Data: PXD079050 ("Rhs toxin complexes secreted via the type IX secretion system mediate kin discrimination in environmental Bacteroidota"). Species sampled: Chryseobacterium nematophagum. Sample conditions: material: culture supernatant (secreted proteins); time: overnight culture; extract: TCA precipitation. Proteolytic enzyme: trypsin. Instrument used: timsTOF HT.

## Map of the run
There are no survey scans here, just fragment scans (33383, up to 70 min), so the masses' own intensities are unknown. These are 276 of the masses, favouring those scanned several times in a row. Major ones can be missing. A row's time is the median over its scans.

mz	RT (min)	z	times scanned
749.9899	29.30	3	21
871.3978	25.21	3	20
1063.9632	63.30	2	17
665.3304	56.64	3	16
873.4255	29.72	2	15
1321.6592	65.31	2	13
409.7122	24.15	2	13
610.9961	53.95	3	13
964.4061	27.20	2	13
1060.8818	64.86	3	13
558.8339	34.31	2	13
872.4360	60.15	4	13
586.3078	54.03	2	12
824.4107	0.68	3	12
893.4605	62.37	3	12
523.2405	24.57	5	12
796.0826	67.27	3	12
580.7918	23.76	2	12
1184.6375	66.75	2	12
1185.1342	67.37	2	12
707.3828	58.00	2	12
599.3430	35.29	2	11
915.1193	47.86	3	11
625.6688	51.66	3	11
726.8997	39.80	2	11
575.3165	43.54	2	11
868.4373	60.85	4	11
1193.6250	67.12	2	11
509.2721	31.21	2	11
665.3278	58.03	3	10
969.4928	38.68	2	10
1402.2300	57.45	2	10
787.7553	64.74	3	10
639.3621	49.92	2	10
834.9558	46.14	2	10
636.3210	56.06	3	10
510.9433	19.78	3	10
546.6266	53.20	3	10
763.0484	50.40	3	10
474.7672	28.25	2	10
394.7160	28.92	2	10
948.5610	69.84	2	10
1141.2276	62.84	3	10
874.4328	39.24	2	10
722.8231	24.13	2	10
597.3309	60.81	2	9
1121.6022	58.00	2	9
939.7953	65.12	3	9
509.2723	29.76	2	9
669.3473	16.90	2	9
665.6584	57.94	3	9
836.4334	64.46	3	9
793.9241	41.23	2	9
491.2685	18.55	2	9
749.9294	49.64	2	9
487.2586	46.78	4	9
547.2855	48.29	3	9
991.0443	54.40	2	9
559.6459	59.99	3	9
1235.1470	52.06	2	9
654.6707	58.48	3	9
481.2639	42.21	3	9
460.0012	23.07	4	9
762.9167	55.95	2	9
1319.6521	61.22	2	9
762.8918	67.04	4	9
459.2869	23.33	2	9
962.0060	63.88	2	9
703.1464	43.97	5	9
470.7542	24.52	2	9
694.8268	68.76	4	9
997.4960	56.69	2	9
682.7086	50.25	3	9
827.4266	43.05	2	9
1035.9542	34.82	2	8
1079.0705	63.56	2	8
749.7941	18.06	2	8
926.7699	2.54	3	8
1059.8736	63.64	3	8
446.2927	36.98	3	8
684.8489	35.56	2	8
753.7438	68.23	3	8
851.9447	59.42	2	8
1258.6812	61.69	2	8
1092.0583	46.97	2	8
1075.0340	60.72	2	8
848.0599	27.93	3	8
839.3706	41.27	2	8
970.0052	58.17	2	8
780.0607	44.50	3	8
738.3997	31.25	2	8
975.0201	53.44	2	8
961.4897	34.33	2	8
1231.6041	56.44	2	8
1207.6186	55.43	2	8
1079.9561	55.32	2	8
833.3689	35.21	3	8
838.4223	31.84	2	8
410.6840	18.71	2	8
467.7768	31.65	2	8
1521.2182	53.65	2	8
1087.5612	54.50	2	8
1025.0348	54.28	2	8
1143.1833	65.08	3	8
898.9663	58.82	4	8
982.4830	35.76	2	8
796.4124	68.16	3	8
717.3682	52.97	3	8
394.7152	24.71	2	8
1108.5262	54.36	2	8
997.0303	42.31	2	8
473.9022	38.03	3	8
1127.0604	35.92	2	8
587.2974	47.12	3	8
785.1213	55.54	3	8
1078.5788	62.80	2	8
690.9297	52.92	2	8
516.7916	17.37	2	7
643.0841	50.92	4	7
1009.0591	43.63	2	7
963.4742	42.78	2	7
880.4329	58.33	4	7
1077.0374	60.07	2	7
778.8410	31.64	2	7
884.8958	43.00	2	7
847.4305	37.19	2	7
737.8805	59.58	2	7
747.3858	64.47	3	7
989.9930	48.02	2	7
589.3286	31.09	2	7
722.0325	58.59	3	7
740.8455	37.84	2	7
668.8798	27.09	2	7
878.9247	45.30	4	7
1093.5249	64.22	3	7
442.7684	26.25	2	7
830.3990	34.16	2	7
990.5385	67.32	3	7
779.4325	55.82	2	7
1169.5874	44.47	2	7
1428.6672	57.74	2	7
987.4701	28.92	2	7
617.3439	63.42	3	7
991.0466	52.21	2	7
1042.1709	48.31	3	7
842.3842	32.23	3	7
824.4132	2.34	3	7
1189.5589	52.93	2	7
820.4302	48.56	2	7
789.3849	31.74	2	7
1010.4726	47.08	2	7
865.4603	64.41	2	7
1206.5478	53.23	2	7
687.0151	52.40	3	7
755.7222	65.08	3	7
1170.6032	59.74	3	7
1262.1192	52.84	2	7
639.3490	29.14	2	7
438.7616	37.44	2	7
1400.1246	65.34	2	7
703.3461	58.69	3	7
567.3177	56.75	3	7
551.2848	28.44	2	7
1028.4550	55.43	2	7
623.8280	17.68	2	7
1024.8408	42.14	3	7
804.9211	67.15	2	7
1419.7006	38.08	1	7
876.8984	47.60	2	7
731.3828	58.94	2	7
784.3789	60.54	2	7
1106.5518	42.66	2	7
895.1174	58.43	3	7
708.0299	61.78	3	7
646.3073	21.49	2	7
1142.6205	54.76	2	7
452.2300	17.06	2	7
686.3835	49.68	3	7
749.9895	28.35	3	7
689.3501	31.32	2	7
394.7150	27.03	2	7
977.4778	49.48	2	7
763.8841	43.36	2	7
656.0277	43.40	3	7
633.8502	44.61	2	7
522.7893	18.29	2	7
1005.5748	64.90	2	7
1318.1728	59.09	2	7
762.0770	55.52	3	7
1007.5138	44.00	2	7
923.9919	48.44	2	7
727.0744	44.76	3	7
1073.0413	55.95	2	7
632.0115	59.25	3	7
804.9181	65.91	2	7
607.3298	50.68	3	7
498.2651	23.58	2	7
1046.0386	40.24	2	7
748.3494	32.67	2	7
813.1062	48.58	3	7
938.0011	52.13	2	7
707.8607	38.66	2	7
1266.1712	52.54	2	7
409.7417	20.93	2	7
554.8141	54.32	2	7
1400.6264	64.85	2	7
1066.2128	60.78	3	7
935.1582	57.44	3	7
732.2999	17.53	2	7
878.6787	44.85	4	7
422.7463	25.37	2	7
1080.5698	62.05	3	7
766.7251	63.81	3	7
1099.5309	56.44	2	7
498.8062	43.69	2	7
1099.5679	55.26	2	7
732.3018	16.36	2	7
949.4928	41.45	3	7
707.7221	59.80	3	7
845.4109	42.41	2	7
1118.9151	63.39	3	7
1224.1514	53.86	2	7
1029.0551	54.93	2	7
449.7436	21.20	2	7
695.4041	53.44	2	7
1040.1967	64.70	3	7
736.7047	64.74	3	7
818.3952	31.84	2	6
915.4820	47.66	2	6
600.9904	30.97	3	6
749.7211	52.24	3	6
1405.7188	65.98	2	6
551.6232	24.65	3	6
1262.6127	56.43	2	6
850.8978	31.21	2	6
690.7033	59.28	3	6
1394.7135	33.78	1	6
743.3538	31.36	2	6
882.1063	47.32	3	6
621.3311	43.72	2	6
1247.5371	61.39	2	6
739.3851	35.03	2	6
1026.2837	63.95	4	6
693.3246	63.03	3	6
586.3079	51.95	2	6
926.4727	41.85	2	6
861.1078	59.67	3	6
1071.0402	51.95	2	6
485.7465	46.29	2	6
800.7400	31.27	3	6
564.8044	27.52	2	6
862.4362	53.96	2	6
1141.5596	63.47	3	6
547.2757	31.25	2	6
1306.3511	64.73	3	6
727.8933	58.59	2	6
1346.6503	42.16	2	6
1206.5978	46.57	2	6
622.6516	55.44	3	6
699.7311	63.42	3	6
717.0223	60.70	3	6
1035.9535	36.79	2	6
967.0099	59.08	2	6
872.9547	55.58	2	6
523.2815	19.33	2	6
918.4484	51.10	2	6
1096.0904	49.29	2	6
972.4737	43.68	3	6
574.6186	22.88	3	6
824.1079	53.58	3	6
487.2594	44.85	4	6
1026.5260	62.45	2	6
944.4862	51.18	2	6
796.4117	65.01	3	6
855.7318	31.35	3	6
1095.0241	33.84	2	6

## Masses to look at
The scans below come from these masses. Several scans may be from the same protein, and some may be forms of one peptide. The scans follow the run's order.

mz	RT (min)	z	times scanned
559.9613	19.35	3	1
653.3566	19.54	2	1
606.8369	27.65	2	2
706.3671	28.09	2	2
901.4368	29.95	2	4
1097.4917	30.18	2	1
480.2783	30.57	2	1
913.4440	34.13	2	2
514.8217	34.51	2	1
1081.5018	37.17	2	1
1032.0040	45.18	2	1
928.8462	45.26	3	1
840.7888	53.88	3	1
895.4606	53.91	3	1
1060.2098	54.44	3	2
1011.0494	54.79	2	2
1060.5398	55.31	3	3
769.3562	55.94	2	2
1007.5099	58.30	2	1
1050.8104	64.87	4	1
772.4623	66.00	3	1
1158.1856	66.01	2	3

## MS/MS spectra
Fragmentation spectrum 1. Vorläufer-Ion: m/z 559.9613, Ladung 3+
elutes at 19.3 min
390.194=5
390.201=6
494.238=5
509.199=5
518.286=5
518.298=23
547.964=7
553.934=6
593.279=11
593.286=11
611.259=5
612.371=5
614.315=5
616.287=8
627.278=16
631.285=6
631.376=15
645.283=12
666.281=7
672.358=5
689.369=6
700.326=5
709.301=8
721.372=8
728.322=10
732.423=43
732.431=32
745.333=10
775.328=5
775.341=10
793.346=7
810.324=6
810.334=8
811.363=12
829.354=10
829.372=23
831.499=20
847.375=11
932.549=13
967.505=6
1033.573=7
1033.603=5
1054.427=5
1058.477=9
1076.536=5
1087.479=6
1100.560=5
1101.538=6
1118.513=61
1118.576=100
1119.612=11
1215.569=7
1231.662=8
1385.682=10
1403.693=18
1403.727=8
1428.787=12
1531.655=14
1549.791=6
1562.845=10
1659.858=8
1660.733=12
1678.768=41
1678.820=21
Top hit: N[Deamidated]GKENTTTVTLKDQK
Estimated confidence: near certain, 98%
Marked peaks: 390.201 y3, 518.298 y4, 627.278 b6-H2O, 631.376 y5, 645.283 b6, 689.369 y12++, 728.322 b7-H2O, 732.423 y6, 829.372 b8-H2O, 831.499 y7, 847.375 b8, 932.549 y8, 1033.603 y9, 1231.662 y11-NH3, 1385.682 b13-H2O, 1403.693 b13, 1562.845 y14

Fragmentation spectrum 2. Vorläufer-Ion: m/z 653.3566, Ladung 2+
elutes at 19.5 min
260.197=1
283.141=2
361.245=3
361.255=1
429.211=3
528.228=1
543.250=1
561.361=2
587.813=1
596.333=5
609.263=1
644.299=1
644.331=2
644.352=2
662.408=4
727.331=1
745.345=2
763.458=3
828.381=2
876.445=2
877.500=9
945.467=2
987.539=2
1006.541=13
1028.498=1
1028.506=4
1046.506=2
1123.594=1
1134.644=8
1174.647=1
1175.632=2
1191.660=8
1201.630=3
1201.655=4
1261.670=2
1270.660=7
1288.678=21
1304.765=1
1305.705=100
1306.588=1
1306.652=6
Top hit: NGKENTTTVTLK
Estimated confidence: near certain, 99%
Marked peaks: 260.197 y2, 283.141 b3-NH3, 361.245 y3, 429.211 b4, 543.250 b5, 561.361 y5, 587.813 y11-NH3++, 596.333 y11++, 644.299 b6, 644.352 precursor-H2O++, 662.408 y6, 727.331 b7-H2O, 745.345 b7, 763.458 y7, 828.381 b8-H2O, 877.500 y8, 945.467 b9, 1006.541 y9, 1028.498 b10-H2O, 1046.506 b10, 1134.644 y10, 1174.647 y11-NH3, 1191.660 y11, 1305.705 precursor

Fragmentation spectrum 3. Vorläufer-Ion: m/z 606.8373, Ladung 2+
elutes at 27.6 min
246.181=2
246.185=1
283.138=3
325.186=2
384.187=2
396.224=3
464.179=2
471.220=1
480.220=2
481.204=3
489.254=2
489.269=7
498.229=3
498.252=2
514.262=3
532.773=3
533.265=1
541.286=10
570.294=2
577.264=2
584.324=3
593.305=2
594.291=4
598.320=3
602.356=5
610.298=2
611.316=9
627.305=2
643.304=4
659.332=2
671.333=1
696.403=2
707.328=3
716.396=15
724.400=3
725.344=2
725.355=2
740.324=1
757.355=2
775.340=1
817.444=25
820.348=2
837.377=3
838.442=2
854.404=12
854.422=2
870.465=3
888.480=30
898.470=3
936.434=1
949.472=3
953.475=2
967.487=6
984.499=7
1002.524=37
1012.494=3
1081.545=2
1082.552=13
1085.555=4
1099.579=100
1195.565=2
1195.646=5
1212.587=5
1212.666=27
Top hit: IPNATNINEVK
Estimated confidence: near certain, 99%
Marked peaks: 246.181 y2, 283.138 internal-PNA, 325.186 b3, 384.187 internal-PNAT, 396.224 b4, 471.220 internal-NINE, 489.269 y4, 498.229 internal-PNATN, 541.286 y10-H2O++, 593.305 b6-H2O, 594.291 b6-NH3, 598.320 precursor-NH3++, 602.356 y5, 611.316 b6, 696.403 a7, 716.396 y6, 724.400 b7, 817.444 y7, 838.442 b8, 870.465 y8-H2O, 888.480 y8, 949.472 b9-H2O, 967.487 b9, 1002.524 y9, 1082.552 y10-NH3, 1099.579 y10, 1212.666 precursor

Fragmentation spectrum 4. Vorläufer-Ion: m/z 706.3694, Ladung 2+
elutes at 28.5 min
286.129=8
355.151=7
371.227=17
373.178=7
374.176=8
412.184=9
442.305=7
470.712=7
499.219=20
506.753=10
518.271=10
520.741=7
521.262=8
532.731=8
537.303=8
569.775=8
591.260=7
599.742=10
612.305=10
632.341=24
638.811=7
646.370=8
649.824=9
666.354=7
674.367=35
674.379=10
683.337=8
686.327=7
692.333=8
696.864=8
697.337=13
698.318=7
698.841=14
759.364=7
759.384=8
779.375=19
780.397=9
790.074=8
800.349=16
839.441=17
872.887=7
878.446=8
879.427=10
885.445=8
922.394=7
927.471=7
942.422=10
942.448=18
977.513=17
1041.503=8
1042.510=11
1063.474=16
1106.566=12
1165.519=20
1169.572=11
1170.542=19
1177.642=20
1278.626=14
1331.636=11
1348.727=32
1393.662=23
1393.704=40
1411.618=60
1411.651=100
Top hit: KLEVYM[Oxidation]GTLEGR
Estimated confidence: very likely, 90%
Marked peaks: 371.227 b3, 521.262 y9++, 632.341 y6, 674.367 precursor-CH4SO++, 779.375 y7, 780.397 b6, 942.422 y8, 1041.503 y9, 1170.542 y10

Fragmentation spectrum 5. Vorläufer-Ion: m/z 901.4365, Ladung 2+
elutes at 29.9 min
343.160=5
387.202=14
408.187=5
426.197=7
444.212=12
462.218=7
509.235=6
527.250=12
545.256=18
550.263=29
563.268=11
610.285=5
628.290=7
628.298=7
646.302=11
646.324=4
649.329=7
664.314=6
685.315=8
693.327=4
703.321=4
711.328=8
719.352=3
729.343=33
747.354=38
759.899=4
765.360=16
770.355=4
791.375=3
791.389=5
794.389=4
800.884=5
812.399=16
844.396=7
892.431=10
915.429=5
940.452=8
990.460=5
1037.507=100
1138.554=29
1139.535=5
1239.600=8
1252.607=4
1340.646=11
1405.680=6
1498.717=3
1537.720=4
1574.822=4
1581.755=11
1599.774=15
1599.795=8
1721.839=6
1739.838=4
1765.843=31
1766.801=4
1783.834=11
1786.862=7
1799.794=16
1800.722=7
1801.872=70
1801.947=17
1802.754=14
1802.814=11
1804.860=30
Top hit: TTTGTTTTPGAYVYPDR
Estimated confidence: near certain, 99%
Marked peaks: 343.160 b4-H2O, 387.202 y3, 444.212 b5-H2O, 462.218 b5, 545.256 b6-H2O, 550.263 y4, 563.268 b6, 646.302 b7-H2O, 649.329 y5, 664.314 b7, 747.354 b8-H2O, 765.360 b8, 791.375 y15-H2O++, 794.389 y6-H2O, 812.399 y6, 844.396 b9-H2O, 892.431 precursor-H2O++, 940.452 y8, 1037.507 y9, 1138.554 y10, 1239.600 y11, 1252.607 b13, 1340.646 y12, 1498.717 y14, 1581.755 y15-H2O, 1599.774 y15

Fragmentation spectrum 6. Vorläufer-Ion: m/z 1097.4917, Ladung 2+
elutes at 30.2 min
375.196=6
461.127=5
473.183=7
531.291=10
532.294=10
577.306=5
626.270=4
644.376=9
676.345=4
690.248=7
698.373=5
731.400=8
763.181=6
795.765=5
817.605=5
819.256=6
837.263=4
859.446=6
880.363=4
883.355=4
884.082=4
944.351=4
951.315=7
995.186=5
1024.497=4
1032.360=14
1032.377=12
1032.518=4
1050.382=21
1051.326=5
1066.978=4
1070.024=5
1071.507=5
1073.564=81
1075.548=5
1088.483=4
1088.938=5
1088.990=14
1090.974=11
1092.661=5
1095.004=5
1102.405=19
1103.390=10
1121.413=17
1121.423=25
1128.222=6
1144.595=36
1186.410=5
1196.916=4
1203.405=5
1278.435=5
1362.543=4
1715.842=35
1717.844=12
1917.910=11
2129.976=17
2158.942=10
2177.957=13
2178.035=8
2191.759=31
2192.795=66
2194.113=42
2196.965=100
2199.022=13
Top hit: EM[Oxidation]SDPNM[Oxidation]NVAPGSTSLGVEAR
Estimated confidence: near certain, 99%
Marked peaks: 375.196 y3, 461.127 b4-H2O, 473.183 internal-PNM[Oxidation]N, 531.291 y5, 644.376 y6, 690.248 b6, 731.400 y7, 819.256 b7-H2O, 837.263 b7, 951.315 b8, 1032.377 b9-H2O, 1050.382 b9, 1073.564 y11, 1088.483 precursor-H2O++, 1088.990 precursor-NH3++, 1121.423 b10, 1144.595 y12, 1362.543 b13, 1715.842 y17, 1917.910 y19

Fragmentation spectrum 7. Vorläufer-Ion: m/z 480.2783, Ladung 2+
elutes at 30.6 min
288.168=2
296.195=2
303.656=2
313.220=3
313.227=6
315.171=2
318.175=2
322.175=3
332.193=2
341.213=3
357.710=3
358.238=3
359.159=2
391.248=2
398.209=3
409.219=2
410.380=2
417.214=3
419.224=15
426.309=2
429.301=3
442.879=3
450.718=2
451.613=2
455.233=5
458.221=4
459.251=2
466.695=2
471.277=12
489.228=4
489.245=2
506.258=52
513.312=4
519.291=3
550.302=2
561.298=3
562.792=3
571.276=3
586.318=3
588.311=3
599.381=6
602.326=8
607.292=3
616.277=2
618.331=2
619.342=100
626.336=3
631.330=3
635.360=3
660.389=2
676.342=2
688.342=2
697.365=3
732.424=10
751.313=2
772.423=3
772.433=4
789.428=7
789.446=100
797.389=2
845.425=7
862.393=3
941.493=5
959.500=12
Top hit: GIGILSSQGK
Estimated confidence: near certain, 99%
Marked peaks: 315.171 y3-NH3, 332.193 y3, 341.213 b4, 357.710 y7-H2O++, 419.224 y4, 471.277 precursor-H2O++, 489.228 y5-NH3, 506.258 y5, 619.342 y6, 732.424 y7, 772.423 y8-NH3, 789.446 y8

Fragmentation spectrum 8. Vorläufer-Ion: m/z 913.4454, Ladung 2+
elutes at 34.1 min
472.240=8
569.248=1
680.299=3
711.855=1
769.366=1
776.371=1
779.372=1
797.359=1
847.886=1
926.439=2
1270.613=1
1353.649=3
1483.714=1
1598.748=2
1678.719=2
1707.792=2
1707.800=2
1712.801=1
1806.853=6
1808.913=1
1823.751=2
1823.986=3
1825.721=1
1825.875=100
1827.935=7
Top hit: LNNVDESKFVFDDQR
Estimated confidence: very likely, 90%
Marked peaks: 680.299 y5, 779.372 y6, 847.886 y14-H2O++, 926.439 y7, 1270.613 y10, 1598.748 y13, 1712.801 y14, 1825.875 precursor

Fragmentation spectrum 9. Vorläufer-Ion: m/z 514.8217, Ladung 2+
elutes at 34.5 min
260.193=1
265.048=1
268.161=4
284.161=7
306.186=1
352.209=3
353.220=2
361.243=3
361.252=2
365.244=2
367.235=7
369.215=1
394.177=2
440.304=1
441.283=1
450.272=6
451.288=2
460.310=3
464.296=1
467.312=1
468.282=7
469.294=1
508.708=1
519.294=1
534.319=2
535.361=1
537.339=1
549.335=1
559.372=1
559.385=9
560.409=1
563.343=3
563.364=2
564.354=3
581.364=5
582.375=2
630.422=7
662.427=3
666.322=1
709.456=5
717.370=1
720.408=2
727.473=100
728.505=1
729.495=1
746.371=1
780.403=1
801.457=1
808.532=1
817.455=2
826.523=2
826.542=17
Top hit: TTVPAVVTIK
Estimated confidence: near certain, 99%
Marked peaks: 260.193 y2, 284.161 b3-H2O, 361.243 y3, 367.235 internal-VPAV, 369.215 internal-TVPA, 460.310 y4, 464.296 y9++, 468.282 internal-PAVVT, 559.385 y5, 581.364 internal-PAVVTI, 630.422 y6, 709.456 y7-H2O, 727.473 y7, 808.532 y8-H2O, 826.542 y8

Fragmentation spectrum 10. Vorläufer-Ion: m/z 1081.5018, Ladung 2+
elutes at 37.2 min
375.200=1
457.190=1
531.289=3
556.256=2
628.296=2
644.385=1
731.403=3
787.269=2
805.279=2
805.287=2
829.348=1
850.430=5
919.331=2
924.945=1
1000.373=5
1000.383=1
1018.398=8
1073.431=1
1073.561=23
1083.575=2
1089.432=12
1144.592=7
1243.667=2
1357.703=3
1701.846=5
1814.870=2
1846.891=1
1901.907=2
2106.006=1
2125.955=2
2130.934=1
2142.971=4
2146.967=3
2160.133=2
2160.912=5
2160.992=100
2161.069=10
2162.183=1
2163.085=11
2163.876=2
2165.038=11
Relative to scan 6, this peptide measures about 31.98 Da lighter. Shared peaks include scan 6's y3, y5, y7, y11 and y12. Moved by the same mass: scan 6's b7 to 805.287, b8 to 919.331, b9 to 1018.398, b10 to 1089.432.
Top hit: EMSDPNMNVAPGSTSLGVEAR
Estimated confidence: near certain, 99%
Marked peaks: 375.200 y3, 457.190 internal-PNMN, 531.289 y5, 556.256 internal-PNMNV, 731.403 y7, 787.269 b7-H2O, 805.287 b7, 850.430 y17++, 919.331 b8, 1000.383 b9-H2O, 1018.398 b9, 1073.561 y11, 1089.432 b10, 1144.592 y12, 1243.667 y13, 1357.703 y14, 1814.870 y18, 1901.907 y19

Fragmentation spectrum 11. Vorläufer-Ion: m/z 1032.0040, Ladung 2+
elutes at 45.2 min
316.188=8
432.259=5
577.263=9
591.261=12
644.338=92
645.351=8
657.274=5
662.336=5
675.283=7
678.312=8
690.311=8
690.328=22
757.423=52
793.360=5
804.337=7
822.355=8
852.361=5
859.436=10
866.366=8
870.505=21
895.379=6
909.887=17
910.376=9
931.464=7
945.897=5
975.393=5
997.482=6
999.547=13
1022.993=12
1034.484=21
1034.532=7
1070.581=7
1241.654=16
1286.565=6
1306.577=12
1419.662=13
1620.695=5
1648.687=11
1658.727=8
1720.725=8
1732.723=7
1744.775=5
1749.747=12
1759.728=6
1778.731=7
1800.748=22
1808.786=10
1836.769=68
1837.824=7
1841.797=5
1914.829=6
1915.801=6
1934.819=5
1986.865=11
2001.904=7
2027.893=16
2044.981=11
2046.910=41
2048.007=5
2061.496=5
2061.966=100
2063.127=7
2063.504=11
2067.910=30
Top hit: TTVQ[Deamidated]DEFGNAEILPDGTVR
Estimated confidence: very likely, 85%
Other possibilities: anything else, long shot, 15%
Marked peaks: 432.259 y4, 644.338 y6, 657.274 b6-H2O, 675.283 b6, 757.423 y7, 804.337 b7-H2O, 822.355 b7, 870.505 y8, 975.393 b9-H2O, 999.547 y9, 1022.993 precursor-H2O++, 1070.581 y10, 1241.654 y12, 1306.577 b12, 1419.662 b13, 1744.775 y16-NH3

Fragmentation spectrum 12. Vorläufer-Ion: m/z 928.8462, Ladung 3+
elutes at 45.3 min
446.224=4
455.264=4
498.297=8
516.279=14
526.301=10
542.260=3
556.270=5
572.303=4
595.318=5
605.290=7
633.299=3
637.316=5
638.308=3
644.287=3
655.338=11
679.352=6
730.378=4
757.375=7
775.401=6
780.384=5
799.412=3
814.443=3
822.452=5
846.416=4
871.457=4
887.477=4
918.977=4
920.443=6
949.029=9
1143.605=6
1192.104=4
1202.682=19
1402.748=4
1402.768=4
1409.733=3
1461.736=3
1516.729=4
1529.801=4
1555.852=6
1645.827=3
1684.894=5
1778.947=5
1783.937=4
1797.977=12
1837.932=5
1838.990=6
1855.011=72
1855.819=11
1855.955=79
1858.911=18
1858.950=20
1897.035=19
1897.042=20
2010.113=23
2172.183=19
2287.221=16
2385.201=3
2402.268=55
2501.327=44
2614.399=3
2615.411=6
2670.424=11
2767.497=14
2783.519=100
Top hit: IGIVDNYIVIEINGKPVNSQKDVEK
Estimated confidence: very likely, 90%
Marked peaks: 498.297 b5, 572.303 y10++, 595.318 b6-NH3, 775.401 b7, 871.457 b8-NH3, 949.029 y17++, 1143.605 y10, 1555.852 y14, 1684.894 y15, 1797.977 y16, 1897.042 y17, 2010.113 y18, 2287.221 y20, 2402.268 y21, 2501.327 y22, 2614.399 y23, 2615.411 y23 M+1

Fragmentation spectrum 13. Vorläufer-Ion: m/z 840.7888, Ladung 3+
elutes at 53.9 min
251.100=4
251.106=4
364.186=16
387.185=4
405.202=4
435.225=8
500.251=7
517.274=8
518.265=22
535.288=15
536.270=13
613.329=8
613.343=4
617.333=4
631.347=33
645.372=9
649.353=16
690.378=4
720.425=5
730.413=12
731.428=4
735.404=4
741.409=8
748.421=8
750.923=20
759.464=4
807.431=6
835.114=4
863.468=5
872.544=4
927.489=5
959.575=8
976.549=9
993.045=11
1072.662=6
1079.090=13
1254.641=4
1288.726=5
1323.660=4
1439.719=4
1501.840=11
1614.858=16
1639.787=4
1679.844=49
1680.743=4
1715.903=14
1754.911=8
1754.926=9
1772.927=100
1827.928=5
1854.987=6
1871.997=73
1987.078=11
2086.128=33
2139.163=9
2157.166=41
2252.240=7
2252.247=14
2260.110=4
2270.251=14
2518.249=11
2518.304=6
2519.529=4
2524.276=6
Top hit: SYIATLVGTDPNTDISLLKIEEK
Estimated confidence: near certain, 99%
Marked peaks: 251.100 b2, 364.186 b3, 387.185 y3-H2O, 405.202 y3, 435.225 b4, 518.265 b5-H2O, 536.270 b5, 631.347 b6-H2O, 649.353 b6, 720.425 a7, 730.413 b7-H2O, 741.409 y13-H2O++, 748.421 b7, 759.464 y6, 835.114 precursor-NH3+++, 872.544 y7, 927.489 y17-H2O++, 959.575 y8, 993.045 y18++, 1072.662 y9, 1079.090 y20++, 1288.726 y11, 1614.858 y14, 1715.903 y15, 1754.911 y16-H2O, 1772.927 y16, 1854.987 y17-NH3, 1871.997 y17, 2086.128 y19, 2139.163 y20-H2O, 2157.166 y20, 2252.240 y21-H2O, 2270.251 y21

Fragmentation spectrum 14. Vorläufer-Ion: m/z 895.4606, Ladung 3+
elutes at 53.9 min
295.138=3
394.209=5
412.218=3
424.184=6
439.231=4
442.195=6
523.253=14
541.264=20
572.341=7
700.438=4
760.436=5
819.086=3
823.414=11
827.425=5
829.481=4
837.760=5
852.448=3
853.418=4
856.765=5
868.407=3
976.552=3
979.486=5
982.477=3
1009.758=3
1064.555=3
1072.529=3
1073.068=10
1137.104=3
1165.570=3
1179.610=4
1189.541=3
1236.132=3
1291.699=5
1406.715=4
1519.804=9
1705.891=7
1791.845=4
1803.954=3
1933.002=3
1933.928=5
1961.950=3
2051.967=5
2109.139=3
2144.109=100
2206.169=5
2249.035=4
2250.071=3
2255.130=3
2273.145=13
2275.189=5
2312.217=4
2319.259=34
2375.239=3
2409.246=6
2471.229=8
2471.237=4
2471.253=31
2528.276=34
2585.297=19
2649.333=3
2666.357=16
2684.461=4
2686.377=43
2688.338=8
Top hit: VGGPTEPNQVWIDLSDFEKPTINK
Estimated confidence: near certain, 99%
Marked peaks: 394.209 b5-H2O, 412.218 b5, 439.231 internal-PNQV, 442.195 internal-TEPN, 523.253 b6-H2O, 541.264 b6, 572.341 y5, 700.438 y6, 829.481 y7, 976.552 y8, 979.486 b10, 1165.570 b11, 1236.132 y21++, 1291.699 y11, 1406.715 y12, 1519.804 y13, 1705.891 y14, 1933.002 y16, 2144.109 y18, 2255.130 y19-H2O, 2273.145 y19, 2471.253 y21, 2528.276 y22, 2585.297 y23

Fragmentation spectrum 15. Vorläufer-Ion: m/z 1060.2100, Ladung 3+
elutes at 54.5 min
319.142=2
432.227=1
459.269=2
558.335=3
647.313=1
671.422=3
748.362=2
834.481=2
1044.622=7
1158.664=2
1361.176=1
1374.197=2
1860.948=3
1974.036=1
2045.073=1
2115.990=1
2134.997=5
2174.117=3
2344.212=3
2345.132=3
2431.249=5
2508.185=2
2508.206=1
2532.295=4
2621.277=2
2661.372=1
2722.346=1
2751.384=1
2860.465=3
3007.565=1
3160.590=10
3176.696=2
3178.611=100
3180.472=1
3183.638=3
Top hit: GNFLSQTSGIEAIKENDSENPIYLVNLGR
Estimated confidence: near certain, 99%
Marked peaks: 319.142 b3, 432.227 b4, 459.269 y4, 558.335 y5, 647.313 b6, 671.422 y6, 748.362 b7, 834.481 y7, 1044.622 y9, 1158.664 y10, 1374.197 y25++, 1860.948 y16, 1974.036 y17, 2045.073 y18, 2134.997 b20, 2174.117 y19, 2344.212 y21, 2345.132 b22, 2431.249 y22, 2508.185 b23, 2532.295 y23, 2621.277 b24, 2860.465 y26, 3007.565 y27, 3178.611 precursor

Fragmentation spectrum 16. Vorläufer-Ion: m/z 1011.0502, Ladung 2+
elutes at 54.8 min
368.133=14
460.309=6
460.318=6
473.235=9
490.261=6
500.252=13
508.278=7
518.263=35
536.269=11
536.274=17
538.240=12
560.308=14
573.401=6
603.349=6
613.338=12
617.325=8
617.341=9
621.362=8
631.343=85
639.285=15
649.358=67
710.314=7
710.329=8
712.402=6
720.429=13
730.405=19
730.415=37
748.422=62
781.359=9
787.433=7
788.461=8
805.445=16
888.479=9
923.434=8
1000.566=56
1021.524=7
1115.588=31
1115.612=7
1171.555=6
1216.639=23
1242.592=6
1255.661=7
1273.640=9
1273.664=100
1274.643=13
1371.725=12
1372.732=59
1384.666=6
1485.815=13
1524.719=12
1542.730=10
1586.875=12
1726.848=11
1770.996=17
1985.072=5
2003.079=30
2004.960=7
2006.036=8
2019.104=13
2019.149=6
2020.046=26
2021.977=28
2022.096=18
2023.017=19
Relative to scan 13, this peptide measures about 499.26 Da lighter. The peaks in common include that scan's b5, b6 and b7. Moved by the same mass: that scan's y8 to 460.309 (y4 here), y9 to 573.401 (y5 here), y14 to 1115.588 (y10 here), y15 to 1216.639 (y11 here), y16 to 1273.664 (y12 here).
Top hit: SYIATLVGTDPNTDISLLK
Estimated confidence: near certain, 99%
Marked peaks: 460.309 y4, 508.278 a5, 518.263 b5-H2O, 536.274 b5, 573.401 y5, 621.362 a6, 631.343 b6-H2O, 649.358 b6, 720.429 a7, 730.415 b7-H2O, 748.422 b7, 787.433 b8-H2O, 805.445 b8, 888.479 b9-H2O, 1000.566 y9, 1021.524 b10, 1115.588 y10, 1216.639 y11, 1255.661 y12-H2O, 1273.664 y12, 1372.732 y13, 1485.815 y14, 1586.875 y15, 1770.996 y17

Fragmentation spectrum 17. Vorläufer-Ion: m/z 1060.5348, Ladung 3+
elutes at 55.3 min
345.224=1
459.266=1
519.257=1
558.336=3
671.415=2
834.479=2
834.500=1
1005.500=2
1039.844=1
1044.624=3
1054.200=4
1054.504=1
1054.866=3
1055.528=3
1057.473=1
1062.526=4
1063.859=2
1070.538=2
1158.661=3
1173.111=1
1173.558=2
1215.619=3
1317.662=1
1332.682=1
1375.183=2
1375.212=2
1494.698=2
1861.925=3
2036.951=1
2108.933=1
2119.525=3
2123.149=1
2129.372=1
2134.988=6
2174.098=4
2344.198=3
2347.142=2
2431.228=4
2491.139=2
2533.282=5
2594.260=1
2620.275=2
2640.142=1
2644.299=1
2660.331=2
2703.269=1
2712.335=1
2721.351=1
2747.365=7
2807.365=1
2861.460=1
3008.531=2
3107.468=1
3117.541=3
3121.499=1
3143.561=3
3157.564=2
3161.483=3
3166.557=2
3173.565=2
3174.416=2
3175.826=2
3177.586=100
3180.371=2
Against scan 15, this peptide measures about 0.97 Da heavier. Shared peaks include that scan's y4, y5, y6, y7, y9 and y10. Shifted by that mass: that scan's y16 to 1861.925, y23 to 2533.282, y26 to 2861.460, y27 to 3008.531.
Top hit: GNFLSQTSGIEAIKEN[Deamidated]DSENPIYLVNLGR
Estimated confidence: very likely, 85%
Other possibilities: anything else, long shot, 15%
Marked peaks: 345.224 y3, 459.266 y4, 519.257 b5, 558.336 y5, 671.415 y6, 834.479 y7, 1005.500 b10, 1044.624 y9, 1054.866 precursor-NH3+++, 1158.661 y10, 1173.111 y21++, 1173.558 b22++, 1861.925 y16, 2491.139 b23-H2O, 2533.282 y23, 2644.299 y24-NH3, 2721.351 b25, 2861.460 y26, 3008.531 y27

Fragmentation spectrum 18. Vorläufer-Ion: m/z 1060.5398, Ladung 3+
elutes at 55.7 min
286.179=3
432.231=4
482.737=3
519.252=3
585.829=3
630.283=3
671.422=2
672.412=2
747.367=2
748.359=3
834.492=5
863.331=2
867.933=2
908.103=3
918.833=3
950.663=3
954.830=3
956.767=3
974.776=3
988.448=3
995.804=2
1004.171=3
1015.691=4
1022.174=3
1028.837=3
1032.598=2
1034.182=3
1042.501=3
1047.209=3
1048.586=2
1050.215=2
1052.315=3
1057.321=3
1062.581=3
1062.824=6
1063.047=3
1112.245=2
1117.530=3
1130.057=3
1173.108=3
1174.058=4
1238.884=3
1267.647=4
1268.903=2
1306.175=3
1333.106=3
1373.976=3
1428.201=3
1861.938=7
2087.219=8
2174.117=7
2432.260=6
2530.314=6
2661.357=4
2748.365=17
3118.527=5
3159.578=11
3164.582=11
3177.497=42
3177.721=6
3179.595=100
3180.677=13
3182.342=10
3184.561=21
Top hit: GNFLSQTSGIEAIKEN[Deamidated]DSENPIYLVNLGR
Estimated confidence: toss-up, 50%
Other possibilities: GNFLSQTSGIEAIKENDSEN[Deamidated]PIYLVNLGR, long shot, 25%; anything else, long shot, 25%
The site of the modification is ambiguous.
Marked peaks for the first candidate: 432.231 b4, 519.252 b5, 630.283 b6-NH3, 671.422 y6, 748.359 b7, 834.492 y7, 1117.530 b11-NH3, 1173.108 y21++, 1861.938 y16, 2432.260 y22, 2661.357 y24, 2748.365 y25, 3179.595 precursor

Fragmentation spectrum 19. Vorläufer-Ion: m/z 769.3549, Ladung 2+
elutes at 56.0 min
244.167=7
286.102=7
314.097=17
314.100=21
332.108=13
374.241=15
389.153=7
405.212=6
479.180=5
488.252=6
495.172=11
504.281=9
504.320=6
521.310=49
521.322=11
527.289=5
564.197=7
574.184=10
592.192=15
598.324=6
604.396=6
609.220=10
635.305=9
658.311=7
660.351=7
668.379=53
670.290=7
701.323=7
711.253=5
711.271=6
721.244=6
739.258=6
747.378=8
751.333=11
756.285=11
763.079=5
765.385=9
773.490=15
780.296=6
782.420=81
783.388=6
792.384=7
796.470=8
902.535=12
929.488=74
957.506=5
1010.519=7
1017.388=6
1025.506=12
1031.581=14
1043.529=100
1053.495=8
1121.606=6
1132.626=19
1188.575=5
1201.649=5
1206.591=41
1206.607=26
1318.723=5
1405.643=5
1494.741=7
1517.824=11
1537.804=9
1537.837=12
Top hit: DSEYNFNFFNLK
Estimated confidence: near certain, 99%
Marked peaks: 314.097 b3-H2O, 332.108 b3, 374.241 y3, 495.172 b4, 504.281 y4-NH3, 521.310 y4, 592.192 b5-NH3, 609.220 b5, 668.379 y5, 739.258 b6-NH3, 756.285 b6, 765.385 y6-NH3, 782.420 y6, 929.488 y7, 1017.388 b8, 1043.529 y8, 1206.591 y9, 1405.643 y11-NH3

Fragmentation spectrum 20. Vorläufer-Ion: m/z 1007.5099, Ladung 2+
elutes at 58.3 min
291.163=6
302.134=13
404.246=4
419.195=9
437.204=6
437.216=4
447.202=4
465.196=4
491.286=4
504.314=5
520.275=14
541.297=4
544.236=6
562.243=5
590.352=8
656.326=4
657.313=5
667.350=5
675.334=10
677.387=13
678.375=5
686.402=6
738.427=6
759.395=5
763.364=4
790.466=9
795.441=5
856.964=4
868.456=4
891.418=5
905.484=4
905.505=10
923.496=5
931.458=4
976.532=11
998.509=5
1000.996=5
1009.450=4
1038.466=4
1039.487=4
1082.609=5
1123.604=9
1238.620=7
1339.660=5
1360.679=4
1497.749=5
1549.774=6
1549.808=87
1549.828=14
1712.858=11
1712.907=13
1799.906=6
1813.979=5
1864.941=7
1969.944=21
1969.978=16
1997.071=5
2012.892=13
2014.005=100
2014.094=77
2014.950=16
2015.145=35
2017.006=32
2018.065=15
Top hit: VDSYPITDFADLSVSIGSK
Estimated confidence: near certain, 99%
Marked peaks: 291.163 y3, 302.134 b3, 404.246 y4, 437.204 a4, 465.196 b4, 491.286 y5, 544.236 b5-H2O, 562.243 b5, 590.352 y6, 657.313 b6-H2O, 675.334 b6, 677.387 y7, 790.466 y8, 891.418 b8, 905.484 y9, 976.532 y10, 998.509 precursor-H2O++, 1038.466 b9, 1123.604 y11, 1238.620 y12, 1339.660 y13, 1549.808 y15, 1712.858 y16, 1799.906 y17, 2014.005 precursor

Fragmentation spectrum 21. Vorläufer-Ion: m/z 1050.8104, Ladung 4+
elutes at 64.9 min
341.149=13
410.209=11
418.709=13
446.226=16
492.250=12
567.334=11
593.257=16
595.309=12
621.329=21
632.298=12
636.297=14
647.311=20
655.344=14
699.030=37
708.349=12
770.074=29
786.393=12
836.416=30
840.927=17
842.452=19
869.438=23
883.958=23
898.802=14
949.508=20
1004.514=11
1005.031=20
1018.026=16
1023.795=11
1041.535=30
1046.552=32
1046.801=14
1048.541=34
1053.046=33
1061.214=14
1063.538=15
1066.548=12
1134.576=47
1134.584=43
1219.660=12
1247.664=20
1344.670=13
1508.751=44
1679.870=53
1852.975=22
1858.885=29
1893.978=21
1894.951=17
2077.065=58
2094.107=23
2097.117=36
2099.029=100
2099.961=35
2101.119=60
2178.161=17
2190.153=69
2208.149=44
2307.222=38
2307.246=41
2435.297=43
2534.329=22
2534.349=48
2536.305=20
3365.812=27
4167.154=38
Top hit: IPNATNINEVKEADVASLQSIVQVGTFNIANLQYVDSPK
Estimated confidence: very likely, 90%
Marked peaks: 418.709 y7++, 446.226 y4, 708.349 y6, 836.416 y7, 883.958 b17++, 949.508 y8, 1004.514 b19++, 1046.552 precursor-NH3++++, 1046.801 precursor-NH3++++ M+1, 1048.541 b10-H2O, 1063.538 y9, 1066.548 b10, 1134.576 y10, 1247.664 y11, 1344.670 y12-NH3, 1508.751 y13, 1679.870 b16, 1893.978 y17, 2077.065 b20-H2O, 2190.153 b21-H2O, 2208.149 b21, 2307.222 b22, 2435.297 b23, 2534.349 b24

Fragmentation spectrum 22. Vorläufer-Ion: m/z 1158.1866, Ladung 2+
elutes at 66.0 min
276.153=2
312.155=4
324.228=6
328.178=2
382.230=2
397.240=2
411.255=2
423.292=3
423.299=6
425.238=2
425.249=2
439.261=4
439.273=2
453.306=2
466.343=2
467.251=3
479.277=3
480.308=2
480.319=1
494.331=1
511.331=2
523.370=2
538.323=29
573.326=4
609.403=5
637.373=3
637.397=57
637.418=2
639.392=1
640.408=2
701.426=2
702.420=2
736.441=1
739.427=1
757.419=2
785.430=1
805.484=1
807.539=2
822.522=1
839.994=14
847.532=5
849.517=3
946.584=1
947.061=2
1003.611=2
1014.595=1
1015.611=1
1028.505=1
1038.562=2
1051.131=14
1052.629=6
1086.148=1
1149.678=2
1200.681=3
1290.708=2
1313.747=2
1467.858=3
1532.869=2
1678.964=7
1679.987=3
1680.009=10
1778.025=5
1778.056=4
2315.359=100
Top hit: VDPLLVPIGVLNAAIEKPISEK
Estimated confidence: near certain, 99%
Marked peaks: 276.153 y2, 312.155 b3, 324.228 internal-PLL, 423.299 internal-PLLV, 425.238 b4, 480.319 internal-PIGVL, 538.323 b5, 573.326 y5, 637.397 b6, 701.426 y6, 839.994 y16++, 847.532 b8, 1003.611 b10, 1014.595 y9, 1051.131 y20++, 1149.678 precursor-NH3++, 1678.964 y16, 1778.056 y17, 2315.359 precursor

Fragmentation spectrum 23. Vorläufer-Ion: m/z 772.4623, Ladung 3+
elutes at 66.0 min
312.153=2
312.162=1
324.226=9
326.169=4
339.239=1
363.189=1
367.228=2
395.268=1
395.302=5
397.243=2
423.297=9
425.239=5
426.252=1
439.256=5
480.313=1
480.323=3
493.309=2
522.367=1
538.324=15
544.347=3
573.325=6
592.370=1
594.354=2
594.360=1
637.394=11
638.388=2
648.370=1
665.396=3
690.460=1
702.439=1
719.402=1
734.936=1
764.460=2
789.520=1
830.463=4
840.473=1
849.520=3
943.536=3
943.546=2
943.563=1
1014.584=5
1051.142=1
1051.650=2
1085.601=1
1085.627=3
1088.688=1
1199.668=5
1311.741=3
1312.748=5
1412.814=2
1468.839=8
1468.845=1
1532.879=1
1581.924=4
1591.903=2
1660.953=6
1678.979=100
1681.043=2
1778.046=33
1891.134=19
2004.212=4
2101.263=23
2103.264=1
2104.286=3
The same neutral mass as scan 22, in a different charge state and at about the same time. Shared peaks include scan 22's b4, b5, b6, y5, y9, y16, y17 and y20++.
Top hit: VDPLLVPIGVLNAAIEKPISEK
Estimated confidence: near certain, 99%
Marked peaks: 312.153 b3, 324.226 internal-PLL, 326.169 internal-DPL, 339.239 internal-KPI, 363.189 y3, 397.243 a4, 423.297 internal-PLLV, 425.239 b4, 439.256 internal-DPLL, 538.324 b5, 573.325 y5, 594.360 internal-PIGVLN, 637.394 b6, 648.370 y12-NH3++, 830.463 y7, 943.546 y8, 1014.584 y9, 1051.142 y20++, 1051.650 y20++ M+1, 1085.627 y10, 1199.668 y11, 1312.748 y12, 1468.839 y14, 1581.924 y15, 1660.953 y16-H2O, 1678.979 y16, 1778.046 y17, 1891.134 y18, 2004.212 y19, 2101.263 y20

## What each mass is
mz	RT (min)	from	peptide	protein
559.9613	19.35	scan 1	N[Deamidated]GKENTTTVTLKDQK	PDZ domain-containing protein (A0A3M7LEG4)
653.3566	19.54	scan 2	NGKENTTTVTLK	PDZ domain-containing protein (A0A3M7LEG4)
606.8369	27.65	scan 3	IPNATNINEVK	HmuY protein (A0A3M7L735)
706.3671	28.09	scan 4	KLEVYM[Oxidation]GTLEGR	DUF3575 domain-containing protein (A0A3M7LAU5)
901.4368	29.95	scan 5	TTTGTTTTPGAYVYPDR	HmuY protein (A0A3M7L735)
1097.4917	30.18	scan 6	EM[Oxidation]SDPNM[Oxidation]NVAPGSTSLGVEAR	HmuY protein (A0A3M7L735)
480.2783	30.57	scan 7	GIGILSSQGK	PDZ domain-containing protein (A0A3M7LEG4)
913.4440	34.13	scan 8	LNNVDESKFVFDDQR	HmuY protein (A0A3M7L735)
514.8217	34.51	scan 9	TTVPAVVTIK	PDZ domain-containing protein (A0A3M7LEG4)
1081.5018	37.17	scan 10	EMSDPNMNVAPGSTSLGVEAR	HmuY protein (A0A3M7L735)
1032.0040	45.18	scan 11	TTVQ[Deamidated]DEFGNAEILPDGTVR	DUF3575 domain-containing protein (A0A3M7LAU5)
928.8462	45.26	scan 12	IGIVDNYIVIEINGKPVNSQKDVEK	PDZ domain-containing protein (A0A3M7LEG4)
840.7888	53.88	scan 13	SYIATLVGTDPNTDISLLKIEEK	PDZ domain-containing protein (A0A3M7LEG4)
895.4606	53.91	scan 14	VGGPTEPNQVWIDLSDFEKPTINK	HmuY protein (A0A3M7L735)
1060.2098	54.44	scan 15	GNFLSQTSGIEAIKENDSENPIYLVNLGR	HmuY protein (A0A3M7L735)
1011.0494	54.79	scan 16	SYIATLVGTDPNTDISLLK	PDZ domain-containing protein (A0A3M7LEG4)
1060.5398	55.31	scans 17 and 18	GNFLSQTSGIEAIKEN[Deamidated]DSENPIYLVNLGR	HmuY protein (A0A3M7L735)
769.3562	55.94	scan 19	DSEYNFNFFNLK	HmuY protein (A0A3M7L735)
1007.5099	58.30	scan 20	VDSYPITDFADLSVSIGSK	PDZ domain-containing protein (A0A3M7LEG4)
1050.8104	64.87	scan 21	IPNATNINEVKEADVASLQSIVQVGTFNIANLQYVDSPK	HmuY protein (A0A3M7L735)
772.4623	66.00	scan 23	VDPLLVPIGVLNAAIEKPISEK	DUF3575 domain-containing protein (A0A3M7LAU5)
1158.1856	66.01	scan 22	VDPLLVPIGVLNAAIEKPISEK	DUF3575 domain-containing protein (A0A3M7LAU5)

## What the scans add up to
- Scans 1, 2, 7, 9, 12, 13, 16 and 20: 8 peptides of PDZ domain-containing protein (D1632_03765, A0A3M7LEG4). These scans cover residues 67-76, 156-178, 221-230, 360-378, 391-405 and 457-481 of its 509 residues.
- Scans 3, 5, 6, 8, 10, 14, 15, 17, 19 and 21: 8 peptides of HmuY protein (D1632_13140, A0A3M7L735). These scans cover residues 41-64, 93-181, 215-226, 296-310 and 318-334 of its 370 residues. Scan 18 may belong here too.
- Scans 4, 11, 22 and 23: 3 peptides of DUF3575 domain-containing protein (D1632_06655, A0A3M7LAU5). These scans cover residues 28-49, 68-79 and 111-129 of its 208 residues.